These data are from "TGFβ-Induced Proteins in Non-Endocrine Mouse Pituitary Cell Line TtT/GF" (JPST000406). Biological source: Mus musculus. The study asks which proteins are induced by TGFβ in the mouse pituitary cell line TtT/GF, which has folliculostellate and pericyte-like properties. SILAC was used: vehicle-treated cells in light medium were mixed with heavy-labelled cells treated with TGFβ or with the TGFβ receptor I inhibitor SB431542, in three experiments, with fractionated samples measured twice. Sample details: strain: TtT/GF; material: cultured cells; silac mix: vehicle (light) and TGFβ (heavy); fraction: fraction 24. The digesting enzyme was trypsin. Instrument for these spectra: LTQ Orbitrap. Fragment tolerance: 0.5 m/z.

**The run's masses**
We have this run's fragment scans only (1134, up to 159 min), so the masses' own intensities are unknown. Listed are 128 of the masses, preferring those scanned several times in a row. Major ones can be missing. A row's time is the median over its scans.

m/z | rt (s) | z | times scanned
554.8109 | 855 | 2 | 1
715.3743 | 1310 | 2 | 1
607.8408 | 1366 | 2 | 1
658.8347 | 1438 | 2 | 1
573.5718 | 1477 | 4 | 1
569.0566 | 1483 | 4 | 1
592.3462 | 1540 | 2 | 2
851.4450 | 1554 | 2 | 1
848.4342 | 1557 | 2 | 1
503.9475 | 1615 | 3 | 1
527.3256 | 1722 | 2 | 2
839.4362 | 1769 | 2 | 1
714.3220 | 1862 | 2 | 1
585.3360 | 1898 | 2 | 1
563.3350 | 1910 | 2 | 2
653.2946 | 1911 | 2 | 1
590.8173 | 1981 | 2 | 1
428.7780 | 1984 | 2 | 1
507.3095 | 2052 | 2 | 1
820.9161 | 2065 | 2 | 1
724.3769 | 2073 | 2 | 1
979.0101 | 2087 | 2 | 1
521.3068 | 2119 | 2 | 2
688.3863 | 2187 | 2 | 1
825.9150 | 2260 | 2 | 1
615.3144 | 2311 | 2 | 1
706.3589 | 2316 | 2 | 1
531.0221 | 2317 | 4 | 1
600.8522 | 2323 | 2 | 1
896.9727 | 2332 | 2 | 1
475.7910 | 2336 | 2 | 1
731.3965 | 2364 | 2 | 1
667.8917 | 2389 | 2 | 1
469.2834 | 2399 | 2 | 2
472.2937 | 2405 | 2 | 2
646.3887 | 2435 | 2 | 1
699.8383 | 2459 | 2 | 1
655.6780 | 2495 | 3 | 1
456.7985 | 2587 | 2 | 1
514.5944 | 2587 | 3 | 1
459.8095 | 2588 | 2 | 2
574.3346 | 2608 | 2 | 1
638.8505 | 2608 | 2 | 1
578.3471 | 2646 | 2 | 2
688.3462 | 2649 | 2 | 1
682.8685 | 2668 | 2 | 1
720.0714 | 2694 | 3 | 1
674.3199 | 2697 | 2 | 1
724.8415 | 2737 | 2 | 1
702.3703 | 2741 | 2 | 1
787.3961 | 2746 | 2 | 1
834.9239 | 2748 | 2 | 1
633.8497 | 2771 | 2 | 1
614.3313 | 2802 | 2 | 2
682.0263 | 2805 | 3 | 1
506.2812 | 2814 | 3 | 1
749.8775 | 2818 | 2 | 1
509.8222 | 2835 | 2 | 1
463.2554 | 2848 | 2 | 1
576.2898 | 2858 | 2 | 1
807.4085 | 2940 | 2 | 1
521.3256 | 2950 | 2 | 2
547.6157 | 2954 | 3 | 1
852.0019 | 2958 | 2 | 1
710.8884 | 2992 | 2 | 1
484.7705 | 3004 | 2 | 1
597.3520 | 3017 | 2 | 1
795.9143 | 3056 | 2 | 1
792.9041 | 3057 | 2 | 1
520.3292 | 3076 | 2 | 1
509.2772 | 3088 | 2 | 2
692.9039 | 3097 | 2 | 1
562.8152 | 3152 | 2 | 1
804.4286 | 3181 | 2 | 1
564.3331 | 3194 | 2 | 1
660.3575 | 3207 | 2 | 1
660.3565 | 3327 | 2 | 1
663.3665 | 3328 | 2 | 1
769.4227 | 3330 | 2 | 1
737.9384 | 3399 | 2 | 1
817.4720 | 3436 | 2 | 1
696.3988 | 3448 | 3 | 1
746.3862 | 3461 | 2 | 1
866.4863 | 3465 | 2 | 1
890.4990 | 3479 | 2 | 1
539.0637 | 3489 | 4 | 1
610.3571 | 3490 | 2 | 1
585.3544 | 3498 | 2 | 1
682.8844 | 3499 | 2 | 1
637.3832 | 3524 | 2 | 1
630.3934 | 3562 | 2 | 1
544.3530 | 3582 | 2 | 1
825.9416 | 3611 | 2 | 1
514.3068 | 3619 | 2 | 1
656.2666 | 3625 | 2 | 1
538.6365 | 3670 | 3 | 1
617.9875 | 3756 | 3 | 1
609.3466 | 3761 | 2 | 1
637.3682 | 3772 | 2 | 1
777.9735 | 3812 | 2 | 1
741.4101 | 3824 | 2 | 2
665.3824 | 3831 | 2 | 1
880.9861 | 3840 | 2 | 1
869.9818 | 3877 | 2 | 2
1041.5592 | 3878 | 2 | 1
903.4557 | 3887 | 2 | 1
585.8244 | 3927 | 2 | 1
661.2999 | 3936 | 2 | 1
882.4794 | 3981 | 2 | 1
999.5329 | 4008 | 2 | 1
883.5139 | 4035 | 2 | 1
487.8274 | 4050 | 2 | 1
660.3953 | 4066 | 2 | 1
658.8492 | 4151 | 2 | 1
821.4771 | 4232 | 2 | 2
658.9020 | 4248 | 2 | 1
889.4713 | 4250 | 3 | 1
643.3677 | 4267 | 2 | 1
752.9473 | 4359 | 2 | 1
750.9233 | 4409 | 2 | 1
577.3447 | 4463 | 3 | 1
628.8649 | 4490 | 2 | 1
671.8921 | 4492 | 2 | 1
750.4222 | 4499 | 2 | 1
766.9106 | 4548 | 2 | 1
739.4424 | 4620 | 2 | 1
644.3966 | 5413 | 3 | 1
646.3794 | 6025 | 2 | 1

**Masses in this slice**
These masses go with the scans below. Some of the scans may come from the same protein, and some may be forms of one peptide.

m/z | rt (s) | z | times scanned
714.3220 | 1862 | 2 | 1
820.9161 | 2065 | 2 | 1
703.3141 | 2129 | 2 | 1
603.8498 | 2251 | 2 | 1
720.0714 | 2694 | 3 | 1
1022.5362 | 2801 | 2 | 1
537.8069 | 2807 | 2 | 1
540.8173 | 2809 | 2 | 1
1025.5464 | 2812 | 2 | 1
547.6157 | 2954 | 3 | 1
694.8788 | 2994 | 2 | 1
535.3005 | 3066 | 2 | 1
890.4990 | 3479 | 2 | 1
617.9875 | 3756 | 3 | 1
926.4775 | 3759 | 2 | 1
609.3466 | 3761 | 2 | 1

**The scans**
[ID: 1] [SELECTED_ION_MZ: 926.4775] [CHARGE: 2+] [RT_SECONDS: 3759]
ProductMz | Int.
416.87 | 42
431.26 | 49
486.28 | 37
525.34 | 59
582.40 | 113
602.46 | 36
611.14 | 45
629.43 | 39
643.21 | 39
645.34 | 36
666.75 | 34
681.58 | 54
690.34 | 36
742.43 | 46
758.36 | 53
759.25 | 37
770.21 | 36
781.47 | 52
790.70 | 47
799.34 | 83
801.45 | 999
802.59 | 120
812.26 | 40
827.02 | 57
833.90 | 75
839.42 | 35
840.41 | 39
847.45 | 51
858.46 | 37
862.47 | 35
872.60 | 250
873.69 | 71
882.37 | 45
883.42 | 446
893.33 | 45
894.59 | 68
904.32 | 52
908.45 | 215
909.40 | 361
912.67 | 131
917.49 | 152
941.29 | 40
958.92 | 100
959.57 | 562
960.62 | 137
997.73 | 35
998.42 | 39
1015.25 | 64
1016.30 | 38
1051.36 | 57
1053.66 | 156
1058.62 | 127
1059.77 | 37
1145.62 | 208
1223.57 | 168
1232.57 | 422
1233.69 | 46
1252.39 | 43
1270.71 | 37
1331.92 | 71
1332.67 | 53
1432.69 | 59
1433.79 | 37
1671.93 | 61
Best hit: ANSFTVSSVSAPSWLHR[Label:13C(6)]
Match confidence: confident
Source protein: Vigilin (Hdlbp, Q8VDJ3)
Peak identities:
  431.26 y(3)+
  602.46 b(6)-H2O+
  690.34 b(7)-NH3+
  801.45 y(6)+
  802.59 y(6)+ M+1
  872.60 y(7)+
  873.69 y(7)+ M+1
  893.33 b(9)+
  917.49 p-H2O++
  959.57 y(8)+
  960.62 y(8)+ M+1
  1051.36 b(11)+
  1058.62 y(9)+
  1059.77 y(9)+ M+1
  1145.62 y(10)+
  1232.57 y(11)+
  1233.69 y(11)+ M+1
  1331.92 y(12)+
  1432.69 y(13)+
  1433.79 y(13)+ M+1
  1671.93 b(16)+

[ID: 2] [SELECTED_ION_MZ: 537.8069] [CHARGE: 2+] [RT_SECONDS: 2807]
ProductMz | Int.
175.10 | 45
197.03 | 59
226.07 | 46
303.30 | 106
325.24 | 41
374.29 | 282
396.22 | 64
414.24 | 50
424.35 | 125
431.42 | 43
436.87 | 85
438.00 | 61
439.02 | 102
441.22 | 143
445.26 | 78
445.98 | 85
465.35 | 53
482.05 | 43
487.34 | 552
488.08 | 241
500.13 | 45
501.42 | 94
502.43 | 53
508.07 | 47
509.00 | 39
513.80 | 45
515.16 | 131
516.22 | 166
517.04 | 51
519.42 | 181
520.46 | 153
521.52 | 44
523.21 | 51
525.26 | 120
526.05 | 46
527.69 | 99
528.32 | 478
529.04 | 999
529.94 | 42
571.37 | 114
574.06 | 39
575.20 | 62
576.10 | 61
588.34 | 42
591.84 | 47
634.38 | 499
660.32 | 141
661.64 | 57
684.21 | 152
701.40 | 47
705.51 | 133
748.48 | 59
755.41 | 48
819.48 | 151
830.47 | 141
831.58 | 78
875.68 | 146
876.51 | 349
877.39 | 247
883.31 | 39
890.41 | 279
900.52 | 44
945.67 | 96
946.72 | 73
Best hit: LAANAFLAQR
Match confidence: confident
Source protein: UDP-glucose 6-dehydrogenase (Ugdh, O70475)
Peak identities:
  175.10 y(1)+
  303.30 y(2)+
  374.29 y(3)+
  441.22 b(5)+
  445.98 y(8)++
  487.34 y(4)+
  529.04 p-H2O++
  571.37 b(6)-NH3+
  588.34 b(6)+
  634.38 y(5)+
  701.40 b(7)+
  705.51 y(6)+
  755.41 b(8)-NH3+
  819.48 y(7)+
  890.41 y(8)+
  900.52 b(9)+

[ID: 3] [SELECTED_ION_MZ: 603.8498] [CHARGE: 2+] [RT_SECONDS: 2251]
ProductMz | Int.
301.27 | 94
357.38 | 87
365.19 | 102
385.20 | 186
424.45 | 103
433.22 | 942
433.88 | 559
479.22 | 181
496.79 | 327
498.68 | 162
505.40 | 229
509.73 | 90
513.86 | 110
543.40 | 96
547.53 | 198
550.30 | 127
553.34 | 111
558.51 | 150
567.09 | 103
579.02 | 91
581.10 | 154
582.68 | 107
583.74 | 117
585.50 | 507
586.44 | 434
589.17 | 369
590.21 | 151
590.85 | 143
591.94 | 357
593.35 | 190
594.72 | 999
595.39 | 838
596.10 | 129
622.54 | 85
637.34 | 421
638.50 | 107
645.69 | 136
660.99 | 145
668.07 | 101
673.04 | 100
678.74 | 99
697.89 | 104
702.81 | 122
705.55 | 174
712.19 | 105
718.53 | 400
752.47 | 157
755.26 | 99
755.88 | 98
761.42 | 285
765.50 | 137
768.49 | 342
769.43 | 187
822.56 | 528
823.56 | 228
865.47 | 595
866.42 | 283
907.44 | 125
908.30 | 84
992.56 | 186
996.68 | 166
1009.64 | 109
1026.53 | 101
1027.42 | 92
Best hit: LTGLGQSNAALR[Label:13C(6)]
Match confidence: confident
Source protein: Golgin subfamily A member 3 (Golga3, P55937)
Peak identities:
  365.19 y(3)+
  385.20 b(4)+
  496.79 y(10)++
  547.53 y(11)++
  550.30 y(5)+
  553.34 b(6)-NH3+
  594.72 p-H2O++
  637.34 y(6)+
  638.50 y(6)+ M+1
  765.50 y(7)+
  822.56 y(8)+
  823.56 y(8)+ M+1
  992.56 y(10)+
  1026.53 b(11)+

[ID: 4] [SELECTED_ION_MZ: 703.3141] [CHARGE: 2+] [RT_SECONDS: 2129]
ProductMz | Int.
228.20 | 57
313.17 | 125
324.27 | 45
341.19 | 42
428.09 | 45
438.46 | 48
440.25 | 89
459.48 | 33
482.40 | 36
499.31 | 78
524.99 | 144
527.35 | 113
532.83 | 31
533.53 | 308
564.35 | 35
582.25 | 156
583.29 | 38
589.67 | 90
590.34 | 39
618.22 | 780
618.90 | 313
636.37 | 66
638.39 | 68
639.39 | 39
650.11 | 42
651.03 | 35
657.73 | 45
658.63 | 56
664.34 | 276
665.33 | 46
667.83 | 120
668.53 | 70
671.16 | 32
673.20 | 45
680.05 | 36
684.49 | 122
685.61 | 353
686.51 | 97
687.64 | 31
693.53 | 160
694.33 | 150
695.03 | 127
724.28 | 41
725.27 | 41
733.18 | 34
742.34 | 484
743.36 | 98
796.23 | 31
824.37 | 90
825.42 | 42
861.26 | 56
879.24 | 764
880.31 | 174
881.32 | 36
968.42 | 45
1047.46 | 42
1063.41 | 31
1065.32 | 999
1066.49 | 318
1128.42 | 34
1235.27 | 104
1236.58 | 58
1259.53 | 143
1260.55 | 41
Best hit: AVGIWHC[Carbamidomethyl]GSC[Carbamidomethyl]MK
Match confidence: confident
Source protein: Large ribosomal subunit protein eL43 (Rpl37a, P61514)
Peak identities:
  228.20 b(3)+
  313.17 a(4)+
  341.19 b(4)+
  440.25 y(7)++
  499.31 a(5)+
  524.99 y(4)+
  527.35 b(5)+
  533.53 y(8)++
  564.35 y(5)-H2O+
  582.25 y(5)+
  583.29 y(5)+ M+1
  589.67 y(9)++
  618.22 y(10)++
  636.37 a(6)+
  664.34 b(6)+
  665.33 b(6)+ M+1
  667.83 y(11)++
  724.28 y(6)-H2O+
  742.34 y(6)+
  743.36 y(6)+ M+1
  824.37 b(7)+
  825.42 b(7)+ M+1
  861.26 y(7)-H2O+
  879.24 y(7)+
  880.31 y(7)+ M+1
  968.42 b(9)+
  1047.46 y(8)-H2O+
  1065.32 y(8)+
  1066.49 y(8)+ M+1
  1128.42 b(10)+
  1235.27 y(10)+
  1259.53 b(11)+
  1260.55 b(11)+ M+1

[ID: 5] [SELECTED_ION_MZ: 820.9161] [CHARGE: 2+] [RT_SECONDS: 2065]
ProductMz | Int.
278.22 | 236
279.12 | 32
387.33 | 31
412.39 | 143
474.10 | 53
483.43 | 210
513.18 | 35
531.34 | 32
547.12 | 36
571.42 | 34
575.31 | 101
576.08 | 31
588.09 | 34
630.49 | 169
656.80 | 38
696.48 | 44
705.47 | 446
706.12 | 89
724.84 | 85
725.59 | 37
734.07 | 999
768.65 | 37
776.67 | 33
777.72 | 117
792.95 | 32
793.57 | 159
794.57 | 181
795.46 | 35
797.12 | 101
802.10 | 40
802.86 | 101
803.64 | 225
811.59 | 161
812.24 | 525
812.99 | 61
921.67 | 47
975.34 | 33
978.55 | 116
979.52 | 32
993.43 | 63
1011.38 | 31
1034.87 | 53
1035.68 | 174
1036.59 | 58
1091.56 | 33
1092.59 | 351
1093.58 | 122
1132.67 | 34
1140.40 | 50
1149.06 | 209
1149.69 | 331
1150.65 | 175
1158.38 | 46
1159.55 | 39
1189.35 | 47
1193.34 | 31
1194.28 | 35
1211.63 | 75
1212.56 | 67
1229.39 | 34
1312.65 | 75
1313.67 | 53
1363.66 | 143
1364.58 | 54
Best hit: SSGPYGGGGQYFAK[Label:13C(6)]PR[Label:13C(6)]
Match confidence: confident
Source protein: Heterogeneous nuclear ribonucleoprotein A1 (Hnrnpa1, P49312)
Peak identities:
  278.22 y(2)+
  412.39 y(3)+
  483.43 y(4)+
  531.34 b(6)-H2O+
  575.31 y(11)++
  630.49 y(5)+
  705.47 y(13)++
  734.07 y(14)++
  777.72 y(15)++
  793.57 y(6)+
  812.24 p-H2O++
  921.67 y(7)+
  978.55 y(8)+
  979.52 y(8)+ M+1
  993.43 b(11)-H2O+
  1011.38 b(11)+
  1035.68 y(9)+
  1036.59 y(9)+ M+1
  1092.59 y(10)+
  1093.58 y(10)+ M+1
  1132.67 y(11)-NH3+
  1149.69 y(11)+
  1150.65 y(11)+ M+1
  1211.63 b(13)-H2O+
  1363.66 b(14)+
  1364.58 b(14)+ M+1

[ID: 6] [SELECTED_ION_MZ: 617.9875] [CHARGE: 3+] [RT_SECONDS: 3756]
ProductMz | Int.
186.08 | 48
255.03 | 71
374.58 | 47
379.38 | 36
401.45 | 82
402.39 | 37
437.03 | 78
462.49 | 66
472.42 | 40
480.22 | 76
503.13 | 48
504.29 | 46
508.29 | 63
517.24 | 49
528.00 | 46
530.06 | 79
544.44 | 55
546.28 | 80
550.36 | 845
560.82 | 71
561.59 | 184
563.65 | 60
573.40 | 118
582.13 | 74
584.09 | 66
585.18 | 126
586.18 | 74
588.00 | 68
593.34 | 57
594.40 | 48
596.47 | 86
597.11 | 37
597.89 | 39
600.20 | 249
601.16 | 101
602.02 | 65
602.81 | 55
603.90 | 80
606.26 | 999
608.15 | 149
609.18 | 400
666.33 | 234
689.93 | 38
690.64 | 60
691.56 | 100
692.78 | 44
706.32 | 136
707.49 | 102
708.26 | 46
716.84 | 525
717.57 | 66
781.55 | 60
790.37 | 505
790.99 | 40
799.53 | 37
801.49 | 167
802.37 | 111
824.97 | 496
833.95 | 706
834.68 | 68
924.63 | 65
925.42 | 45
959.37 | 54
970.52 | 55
Best hit: ANSFTVSSVSAPSWLHR[Label:13C(6)]
Match confidence: confident
Source protein: Vigilin (Hdlbp, Q8VDJ3)
Peak identities:
  186.08 b(2)+
  401.45 y(6)++
  480.22 y(8)++
  573.40 y(10)++
  600.20 y(4)-NH3+
  601.16 y(4)-NH3+ M+1
  608.15 y(11)-H2O++ or y(11)-NH3++
  609.18 b(13)-H2O++
  666.33 y(12)++
  716.84 y(13)++
  790.37 y(14)++
  801.49 y(6)+
  802.37 y(6)+ M+1
  824.97 y(15)-H2O++
  833.95 y(15)++
  959.37 y(8)+

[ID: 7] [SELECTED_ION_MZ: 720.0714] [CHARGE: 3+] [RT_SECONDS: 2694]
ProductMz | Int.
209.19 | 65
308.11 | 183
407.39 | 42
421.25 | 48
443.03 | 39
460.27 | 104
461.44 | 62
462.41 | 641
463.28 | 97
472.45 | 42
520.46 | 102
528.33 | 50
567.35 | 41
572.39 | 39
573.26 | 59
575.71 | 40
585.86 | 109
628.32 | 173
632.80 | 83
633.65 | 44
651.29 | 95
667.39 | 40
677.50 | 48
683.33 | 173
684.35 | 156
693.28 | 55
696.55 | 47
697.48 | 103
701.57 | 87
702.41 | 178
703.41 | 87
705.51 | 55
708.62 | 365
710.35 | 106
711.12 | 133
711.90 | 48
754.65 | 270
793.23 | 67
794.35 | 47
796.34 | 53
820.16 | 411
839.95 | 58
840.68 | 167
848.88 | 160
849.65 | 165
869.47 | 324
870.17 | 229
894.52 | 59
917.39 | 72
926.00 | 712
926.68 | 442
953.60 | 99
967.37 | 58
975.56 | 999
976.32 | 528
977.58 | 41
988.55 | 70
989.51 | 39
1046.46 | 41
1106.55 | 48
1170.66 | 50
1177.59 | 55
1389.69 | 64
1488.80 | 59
Best hit: AHVIVMAATNR[Label:13C(6)]PNSIDPALR[Label:13C(6)]
Match confidence: confident
Source protein: Transitional endoplasmic reticulum ATPase (Vcp, Q01853)
Peak identities:
  209.19 b(2)+
  308.11 b(3)+
  421.25 b(4)+
  462.41 y(4)+
  463.28 y(4)+ M+1
  520.46 b(5)+
  585.86 b(11)++
  632.80 y(11)++
  651.29 b(6)+
  683.33 y(12)++
  696.55 y(19)+++
  710.35 y(13)-H2O++ or y(13)-NH3++
  754.65 y(14)++
  820.16 y(15)++
  848.88 b(16)++
  869.47 y(16)++
  894.52 b(9)+
  926.00 y(17)++
  975.56 y(18)++
  988.55 y(9)+
  1170.66 b(11)+

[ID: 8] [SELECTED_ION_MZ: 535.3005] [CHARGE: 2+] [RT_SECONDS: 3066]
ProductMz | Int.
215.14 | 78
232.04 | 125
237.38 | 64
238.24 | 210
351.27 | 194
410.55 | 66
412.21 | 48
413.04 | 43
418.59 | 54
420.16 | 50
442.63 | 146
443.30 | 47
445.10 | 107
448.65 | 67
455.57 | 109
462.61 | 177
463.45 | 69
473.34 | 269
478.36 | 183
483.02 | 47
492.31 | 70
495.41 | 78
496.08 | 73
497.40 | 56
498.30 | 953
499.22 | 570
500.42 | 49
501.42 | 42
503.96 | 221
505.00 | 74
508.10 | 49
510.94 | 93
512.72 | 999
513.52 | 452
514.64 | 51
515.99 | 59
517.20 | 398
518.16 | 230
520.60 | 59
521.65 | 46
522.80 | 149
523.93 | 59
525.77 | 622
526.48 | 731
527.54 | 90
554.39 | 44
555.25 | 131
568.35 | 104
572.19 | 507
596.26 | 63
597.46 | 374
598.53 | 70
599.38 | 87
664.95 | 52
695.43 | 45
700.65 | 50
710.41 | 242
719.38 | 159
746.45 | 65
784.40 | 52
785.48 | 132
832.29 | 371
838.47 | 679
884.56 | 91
Best hit: AC[Carbamidomethyl]QLVFIGR[Label:13C(6)]
Match confidence: confident
Source protein: Zinc-regulated GTPase metalloprotein activator 1 (Zng1, Q8VEH6)
Peak identities:
  232.04 b(2)+
  238.24 y(2)+
  351.27 y(3)+
  473.34 b(4)+
  498.30 y(4)+
  526.48 p-H2O++
  555.25 b(5)-NH3+
  572.19 b(5)+
  597.46 y(5)+
  598.53 y(5)+ M+1
  710.41 y(6)+
  719.38 b(6)+
  832.29 b(7)+
  838.47 y(7)+

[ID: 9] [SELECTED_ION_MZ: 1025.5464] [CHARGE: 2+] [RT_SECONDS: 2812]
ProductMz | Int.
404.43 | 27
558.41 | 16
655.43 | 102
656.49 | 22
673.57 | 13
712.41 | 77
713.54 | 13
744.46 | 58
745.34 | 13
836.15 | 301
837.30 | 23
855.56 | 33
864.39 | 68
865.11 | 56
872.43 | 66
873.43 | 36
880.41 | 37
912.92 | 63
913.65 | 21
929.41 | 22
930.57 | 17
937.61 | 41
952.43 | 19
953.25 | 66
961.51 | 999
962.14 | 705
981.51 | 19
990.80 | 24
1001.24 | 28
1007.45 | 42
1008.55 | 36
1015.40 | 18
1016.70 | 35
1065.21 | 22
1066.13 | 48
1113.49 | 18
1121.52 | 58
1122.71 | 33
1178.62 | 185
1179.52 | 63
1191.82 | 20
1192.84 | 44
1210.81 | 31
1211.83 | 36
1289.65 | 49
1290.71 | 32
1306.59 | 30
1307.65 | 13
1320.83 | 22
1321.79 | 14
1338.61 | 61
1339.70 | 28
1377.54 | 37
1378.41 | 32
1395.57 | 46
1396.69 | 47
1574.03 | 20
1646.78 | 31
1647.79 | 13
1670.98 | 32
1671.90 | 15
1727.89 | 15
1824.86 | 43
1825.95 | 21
Best hit: AGPPGPPGLQGPSGPAGPPGPPGK[Label:13C(6)]
Match confidence: confident
Source protein: EMILIN-1 (Emilin1, Q99K41)
Peak identities:
  404.43 y(4)+
  655.43 y(7)+
  656.49 y(7)+ M+1
  712.41 y(8)+
  713.54 y(8)+ M+1
  744.46 b(9)+
  745.34 b(9)+ M+1
  836.15 y(19)++
  864.39 y(20)++
  872.43 b(10)+
  873.43 b(10)+ M+1
  880.41 y(10)+
  912.92 y(21)++
  929.41 b(11)+
  937.61 y(11)+
  961.51 y(22)++
  1007.45 y(12)-NH3+
  1016.70 p-H2O++
  1113.49 b(13)+
  1121.52 y(13)+
  1122.71 y(13)+ M+1
  1178.62 y(14)+
  1179.52 y(14)+ M+1
  1289.65 y(15)-NH3+
  1290.71 y(15)-NH3+ M+1
  1306.59 y(15)+
  1307.65 y(15)+ M+1
  1320.83 b(16)-H2O+
  1338.61 b(16)+
  1339.70 b(16)+ M+1
  1377.54 b(17)-H2O+
  1378.41 b(17)-H2O+ M+1
  1395.57 b(17)+
  1396.69 b(17)+ M+1
  1646.78 b(20)+
  1647.79 b(20)+ M+1
  1670.98 y(19)+
  1671.90 y(19)+ M+1
  1824.86 y(21)+
  1825.95 y(21)+ M+1

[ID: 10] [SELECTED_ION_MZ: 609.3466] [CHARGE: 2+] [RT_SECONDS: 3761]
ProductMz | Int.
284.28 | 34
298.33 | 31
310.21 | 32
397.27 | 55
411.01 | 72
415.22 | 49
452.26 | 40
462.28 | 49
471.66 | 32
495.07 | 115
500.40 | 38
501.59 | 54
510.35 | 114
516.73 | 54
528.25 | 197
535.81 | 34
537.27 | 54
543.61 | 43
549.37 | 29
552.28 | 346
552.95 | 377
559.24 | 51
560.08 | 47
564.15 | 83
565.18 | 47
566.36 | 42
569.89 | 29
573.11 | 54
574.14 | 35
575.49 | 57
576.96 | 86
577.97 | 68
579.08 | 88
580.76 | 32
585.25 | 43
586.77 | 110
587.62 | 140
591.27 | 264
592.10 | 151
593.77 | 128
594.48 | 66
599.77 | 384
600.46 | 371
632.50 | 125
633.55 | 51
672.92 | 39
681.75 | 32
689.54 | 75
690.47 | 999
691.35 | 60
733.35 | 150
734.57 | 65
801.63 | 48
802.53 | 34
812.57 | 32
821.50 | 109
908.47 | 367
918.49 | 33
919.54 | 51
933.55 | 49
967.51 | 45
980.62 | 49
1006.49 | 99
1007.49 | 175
Best hit: LPVSMPMPIAR[Label:13C(6)]
Match confidence: confident
Source protein: Mitogen-activated protein kinase kinase kinase 4 (Map3k4, O08648)
Peak identities:
  310.21 b(3)+
  397.27 b(4)+
  462.28 y(4)+
  510.35 b(5)-H2O+
  528.25 b(5)+
  552.95 y(10)++
  600.46 p-H2O++
  690.47 y(6)+
  691.35 y(6)+ M+1
  821.50 y(7)+
  908.47 y(8)+
  1007.49 y(9)+

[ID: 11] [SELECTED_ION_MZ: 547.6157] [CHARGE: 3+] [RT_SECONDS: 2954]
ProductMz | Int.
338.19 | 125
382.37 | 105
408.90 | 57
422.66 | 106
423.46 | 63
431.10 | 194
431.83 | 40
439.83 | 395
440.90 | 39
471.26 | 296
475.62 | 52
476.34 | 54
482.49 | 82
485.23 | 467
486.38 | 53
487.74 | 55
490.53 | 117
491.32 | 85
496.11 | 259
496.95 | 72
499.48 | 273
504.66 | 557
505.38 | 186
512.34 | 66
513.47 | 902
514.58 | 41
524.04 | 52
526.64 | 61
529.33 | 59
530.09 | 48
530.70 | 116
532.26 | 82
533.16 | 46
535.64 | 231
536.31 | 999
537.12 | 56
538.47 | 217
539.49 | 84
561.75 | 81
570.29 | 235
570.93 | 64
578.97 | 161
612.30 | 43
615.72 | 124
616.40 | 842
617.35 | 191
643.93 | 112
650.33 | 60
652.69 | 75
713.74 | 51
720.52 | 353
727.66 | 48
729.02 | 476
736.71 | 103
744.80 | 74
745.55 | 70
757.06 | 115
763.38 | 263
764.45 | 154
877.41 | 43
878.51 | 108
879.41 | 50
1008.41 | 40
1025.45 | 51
Best hit: AITHLNNNFMFGQK[Label:13C(6)]
Match confidence: confident
Source protein: Heterogeneous nuclear ribonucleoprotein L (Hnrnpl, Q8R081)
Peak identities:
  338.19 y(3)+
  382.37 y(6)++
  439.83 b(8)++
  485.23 y(4)+
  486.38 y(4)+ M+1
  496.11 y(8)++
  513.47 b(9)++
  536.31 b(5)+
  537.12 b(5)+ M+1
  578.97 b(10)++
  616.40 y(5)+
  617.35 y(5)+ M+1
  650.33 b(6)+
  729.02 y(12)++
  744.80 b(13)++
  763.38 y(6)+
  877.41 y(7)+
  878.51 b(8)+
  879.41 b(8)+ M+1
  1025.45 b(9)+

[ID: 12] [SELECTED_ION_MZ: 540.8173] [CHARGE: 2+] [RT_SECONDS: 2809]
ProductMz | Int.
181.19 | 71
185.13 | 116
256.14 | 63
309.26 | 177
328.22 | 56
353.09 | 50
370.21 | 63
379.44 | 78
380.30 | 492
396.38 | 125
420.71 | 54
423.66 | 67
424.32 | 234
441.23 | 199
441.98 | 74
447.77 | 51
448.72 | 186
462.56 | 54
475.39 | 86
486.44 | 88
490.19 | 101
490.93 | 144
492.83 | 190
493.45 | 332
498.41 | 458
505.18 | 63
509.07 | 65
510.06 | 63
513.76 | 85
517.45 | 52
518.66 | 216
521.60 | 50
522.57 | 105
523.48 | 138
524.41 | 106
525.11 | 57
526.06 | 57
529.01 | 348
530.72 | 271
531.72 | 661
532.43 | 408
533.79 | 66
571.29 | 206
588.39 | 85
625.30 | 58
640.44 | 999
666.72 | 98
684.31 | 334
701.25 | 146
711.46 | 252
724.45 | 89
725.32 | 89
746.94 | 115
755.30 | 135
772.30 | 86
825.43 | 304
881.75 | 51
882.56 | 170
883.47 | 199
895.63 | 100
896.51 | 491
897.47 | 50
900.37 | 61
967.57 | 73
Compared with scan 2, this peptide measures about 6.02 Da heavier. The peaks in common include scan 2's b(5)+, b(6)+ and b(9)+. Moved by the same mass: scan 2's y(1)+ to 181.19, y(2)+ to 309.26, y(3)+ to 380.30, y(4)+ to 493.45, y(5)+ to 640.44.
Best hit: LAANAFLAQR[Label:13C(6)]
Match confidence: confident
Source protein: UDP-glucose 6-dehydrogenase (Ugdh, O70475)
Peak identities:
  181.19 y(1)+
  185.13 b(2)+
  256.14 b(3)+
  309.26 y(2)+
  353.09 b(4)-NH3+
  370.21 b(4)+
  380.30 y(3)+
  424.32 b(5)-NH3+
  441.23 b(5)+
  448.72 y(8)++
  493.45 y(4)+
  531.72 p-H2O++
  571.29 b(6)-NH3+
  588.39 b(6)+
  640.44 y(5)+
  711.46 y(6)+
  825.43 y(7)+
  882.56 b(9)-H2O+
  883.47 b(9)-NH3+
  896.51 y(8)+
  897.47 y(8)+ M+1
  900.37 b(9)+
  967.57 y(9)+

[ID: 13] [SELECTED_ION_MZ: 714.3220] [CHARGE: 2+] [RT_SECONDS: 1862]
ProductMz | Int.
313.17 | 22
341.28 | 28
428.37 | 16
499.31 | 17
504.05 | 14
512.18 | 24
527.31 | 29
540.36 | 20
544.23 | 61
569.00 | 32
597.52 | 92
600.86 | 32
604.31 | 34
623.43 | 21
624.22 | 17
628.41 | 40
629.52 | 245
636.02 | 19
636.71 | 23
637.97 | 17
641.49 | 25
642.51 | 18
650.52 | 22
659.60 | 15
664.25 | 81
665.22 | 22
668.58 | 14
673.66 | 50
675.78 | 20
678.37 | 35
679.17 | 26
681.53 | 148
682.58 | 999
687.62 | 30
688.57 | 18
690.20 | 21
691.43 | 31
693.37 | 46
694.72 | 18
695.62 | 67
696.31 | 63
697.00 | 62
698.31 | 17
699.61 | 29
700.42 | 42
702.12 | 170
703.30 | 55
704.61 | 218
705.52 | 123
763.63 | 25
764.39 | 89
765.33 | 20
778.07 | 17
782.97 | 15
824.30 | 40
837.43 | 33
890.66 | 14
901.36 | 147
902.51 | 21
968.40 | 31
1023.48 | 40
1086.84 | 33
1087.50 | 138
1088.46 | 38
Against scan 4, this peptide measures about 22.02 Da heavier. Shared peaks include that scan's b(4)+, b(5)+, b(6)+, b(7)+ and b(9)+. Shifted by that mass, divided by the ion's charge: that scan's y(5)+ to 604.31, y(6)+ to 764.39, y(7)+ to 901.36, y(8)+ to 1087.50, y(9)++ to 600.86.
Best hit: AVGIWHC[Carbamidomethyl]GSC[Carbamidomethyl]M[Oxidation]K[Label:13C(6)]
Match confidence: confident
Source protein: Large ribosomal subunit protein eL43 (Rpl37a, P61514)
Peak identities:
  313.17 a(4)+
  341.28 b(4)+
  527.31 b(5)+
  600.86 y(9)++
  604.31 y(5)+
  629.52 y(10)++
  664.25 b(6)+
  665.22 b(6)+ M+1
  764.39 y(6)+
  765.33 y(6)+ M+1
  824.30 b(7)+
  901.36 y(7)+
  902.51 y(7)+ M+1
  968.40 b(9)+
  1087.50 y(8)+
  1088.46 y(8)+ M+1

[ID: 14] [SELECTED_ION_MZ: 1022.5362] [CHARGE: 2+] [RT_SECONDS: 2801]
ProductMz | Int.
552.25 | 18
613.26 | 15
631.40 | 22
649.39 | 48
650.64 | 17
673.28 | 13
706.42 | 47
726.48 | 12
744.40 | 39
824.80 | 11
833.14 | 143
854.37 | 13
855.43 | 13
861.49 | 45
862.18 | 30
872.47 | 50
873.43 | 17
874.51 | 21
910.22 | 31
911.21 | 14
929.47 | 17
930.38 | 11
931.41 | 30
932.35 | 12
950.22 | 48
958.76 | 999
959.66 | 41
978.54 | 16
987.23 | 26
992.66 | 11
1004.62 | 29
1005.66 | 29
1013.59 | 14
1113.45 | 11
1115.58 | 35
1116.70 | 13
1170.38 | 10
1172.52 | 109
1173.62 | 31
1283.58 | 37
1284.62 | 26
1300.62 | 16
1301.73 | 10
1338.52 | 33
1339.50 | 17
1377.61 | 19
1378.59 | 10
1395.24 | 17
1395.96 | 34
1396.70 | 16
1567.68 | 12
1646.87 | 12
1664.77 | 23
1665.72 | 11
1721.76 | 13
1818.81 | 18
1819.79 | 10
Against scan 9, the neutral mass is about 6.02 Da lighter. Shared peaks include scan 9's b(9)+, b(10)+ and b(16)+. Shifted by that mass: scan 9's y(7)+ to 649.39, y(8)+ to 706.42, y(10)+ to 874.51, y(11)+ to 931.41, y(13)+ to 1115.58.
Best hit: AGPPGPPGLQGPSGPAGPPGPPGK
Match confidence: confident
Source protein: EMILIN-1 (Emilin1, Q99K41)
Peak identities:
  649.39 y(7)+
  706.42 y(8)+
  744.40 b(9)+
  833.14 y(19)++
  861.49 y(20)++
  872.47 b(10)+
  873.43 b(10)+ M+1
  874.51 y(10)+
  910.22 y(21)++
  931.41 y(11)+
  932.35 y(11)+ M+1
  958.76 y(22)++
  987.23 y(23)++
  1115.58 y(13)+
  1116.70 y(13)+ M+1
  1172.52 y(14)+
  1173.62 y(14)+ M+1
  1283.58 y(15)-NH3+
  1284.62 y(15)-NH3+ M+1
  1338.52 b(16)+
  1339.50 b(16)+ M+1
  1664.77 y(19)+
  1665.72 y(19)+ M+1

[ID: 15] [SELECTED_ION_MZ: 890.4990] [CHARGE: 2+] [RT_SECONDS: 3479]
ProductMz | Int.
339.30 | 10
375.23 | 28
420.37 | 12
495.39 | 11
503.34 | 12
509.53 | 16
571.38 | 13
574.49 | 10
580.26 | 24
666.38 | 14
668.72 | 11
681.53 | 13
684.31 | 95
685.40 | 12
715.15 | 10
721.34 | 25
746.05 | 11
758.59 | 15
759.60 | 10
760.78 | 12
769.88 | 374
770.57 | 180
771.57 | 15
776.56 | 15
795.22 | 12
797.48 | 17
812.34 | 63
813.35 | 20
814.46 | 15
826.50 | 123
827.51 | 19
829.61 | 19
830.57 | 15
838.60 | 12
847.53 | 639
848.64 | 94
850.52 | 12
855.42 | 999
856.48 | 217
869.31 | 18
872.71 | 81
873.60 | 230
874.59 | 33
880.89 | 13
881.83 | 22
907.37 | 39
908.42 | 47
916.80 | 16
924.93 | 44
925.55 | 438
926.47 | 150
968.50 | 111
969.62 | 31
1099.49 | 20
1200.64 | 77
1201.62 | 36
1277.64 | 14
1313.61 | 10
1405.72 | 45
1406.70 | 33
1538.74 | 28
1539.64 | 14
Best hit: LQPQITMIPPSAQPPR[Label:13C(6)]
Match confidence: confident
Source protein: Eukaryotic translation initiation factor 4 gamma 2 (Eif4g2, Q62448)
Peak identities:
  375.23 y(3)+
  580.26 b(5)+
  721.34 y(13)++
  769.88 y(14)++
  812.34 b(7)+
  813.35 b(7)+ M+1
  855.42 y(8)+
  856.48 y(8)+ M+1
  907.37 b(8)-H2O+
  908.42 b(8)-NH3+
  925.55 b(8)+
  926.47 b(8)+ M+1
  968.50 y(9)+
  969.62 y(9)+ M+1
  1099.49 y(10)+
  1200.64 y(11)+
  1201.62 y(11)+ M+1
  1277.64 b(12)+
  1405.72 b(13)+
  1406.70 b(13)+ M+1
  1538.74 y(14)+
  1539.64 y(14)+ M+1

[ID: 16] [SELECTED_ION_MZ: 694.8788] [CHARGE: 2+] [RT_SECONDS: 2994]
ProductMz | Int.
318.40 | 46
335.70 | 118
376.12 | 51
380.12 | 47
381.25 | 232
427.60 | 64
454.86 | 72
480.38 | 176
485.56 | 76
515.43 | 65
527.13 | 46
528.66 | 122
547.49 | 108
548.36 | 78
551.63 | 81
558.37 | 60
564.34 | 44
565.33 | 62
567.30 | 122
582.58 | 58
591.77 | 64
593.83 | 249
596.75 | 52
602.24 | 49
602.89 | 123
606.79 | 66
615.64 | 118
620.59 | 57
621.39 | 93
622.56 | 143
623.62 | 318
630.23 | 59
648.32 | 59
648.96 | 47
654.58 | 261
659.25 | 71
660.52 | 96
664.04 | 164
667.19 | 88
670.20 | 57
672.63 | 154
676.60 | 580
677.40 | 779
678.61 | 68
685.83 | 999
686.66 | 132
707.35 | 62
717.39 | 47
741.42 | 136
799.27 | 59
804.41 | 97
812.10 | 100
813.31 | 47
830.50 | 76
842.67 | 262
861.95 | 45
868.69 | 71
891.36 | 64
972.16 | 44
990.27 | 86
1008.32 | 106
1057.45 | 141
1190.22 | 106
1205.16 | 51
Best hit: ALFSQTSSSVSLR[Label:13C(6)]
Match confidence: confident
Source protein: Laminin subunit alpha-5 (Lama5, Q61001)
Peak identities:
  381.25 y(3)+
  480.38 y(4)+
  547.49 b(5)+
  567.30 y(5)+
  602.89 y(11)++
  630.23 b(6)-H2O+
  648.32 b(6)+
  654.58 y(6)+
  685.83 p-H2O++
  707.35 a(7)+
  717.39 b(7)-H2O+
  741.42 y(7)+
  804.41 b(8)-H2O+
  842.67 y(8)+
  891.36 b(9)-H2O+
  1008.32 b(10)+
  1057.45 y(10)+

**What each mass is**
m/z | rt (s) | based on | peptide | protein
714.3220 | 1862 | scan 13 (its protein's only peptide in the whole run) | AVGIWHC[Carbamidomethyl]GSC[Carbamidomethyl]M[Oxidation]K[Label:13C(6)] | Rpl37a (rests on one peptide)
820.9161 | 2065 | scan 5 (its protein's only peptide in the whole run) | SSGPYGGGGQYFAK[Label:13C(6)]PR[Label:13C(6)] | Hnrnpa1 (rests on one peptide)
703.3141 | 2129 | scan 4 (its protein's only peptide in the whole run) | AVGIWHC[Carbamidomethyl]GSC[Carbamidomethyl]MK | Rpl37a (rests on one peptide)
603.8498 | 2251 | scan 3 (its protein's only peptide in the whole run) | LTGLGQSNAALR[Label:13C(6)] | Golga3 (rests on one peptide)
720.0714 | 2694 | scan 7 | AHVIVMAATNR[Label:13C(6)]PNSIDPALR[Label:13C(6)] | Vcp
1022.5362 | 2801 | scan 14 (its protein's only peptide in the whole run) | AGPPGPPGLQGPSGPAGPPGPPGK | Emilin1 (rests on one peptide)
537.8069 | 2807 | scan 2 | LAANAFLAQR | Ugdh
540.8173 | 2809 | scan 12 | LAANAFLAQR[Label:13C(6)] | Ugdh
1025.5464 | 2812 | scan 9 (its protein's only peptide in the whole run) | AGPPGPPGLQGPSGPAGPPGPPGK[Label:13C(6)] | Emilin1 (rests on one peptide)
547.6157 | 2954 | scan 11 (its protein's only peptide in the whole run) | AITHLNNNFMFGQK[Label:13C(6)] | Hnrnpl (rests on one peptide)
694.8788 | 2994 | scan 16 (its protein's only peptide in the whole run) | ALFSQTSSSVSLR[Label:13C(6)] | Lama5 (rests on one peptide)
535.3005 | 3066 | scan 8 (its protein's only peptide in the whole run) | AC[Carbamidomethyl]QLVFIGR[Label:13C(6)] | Zng1 (rests on one peptide)
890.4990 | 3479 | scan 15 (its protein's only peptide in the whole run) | LQPQITMIPPSAQPPR[Label:13C(6)] | Eif4g2 (rests on one peptide)
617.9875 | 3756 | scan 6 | ANSFTVSSVSAPSWLHR[Label:13C(6)] | Hdlbp
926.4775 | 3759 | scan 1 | ANSFTVSSVSAPSWLHR[Label:13C(6)] | Hdlbp
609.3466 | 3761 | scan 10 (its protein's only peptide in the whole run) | LPVSMPMPIAR[Label:13C(6)] | Map3k4 (rests on one peptide)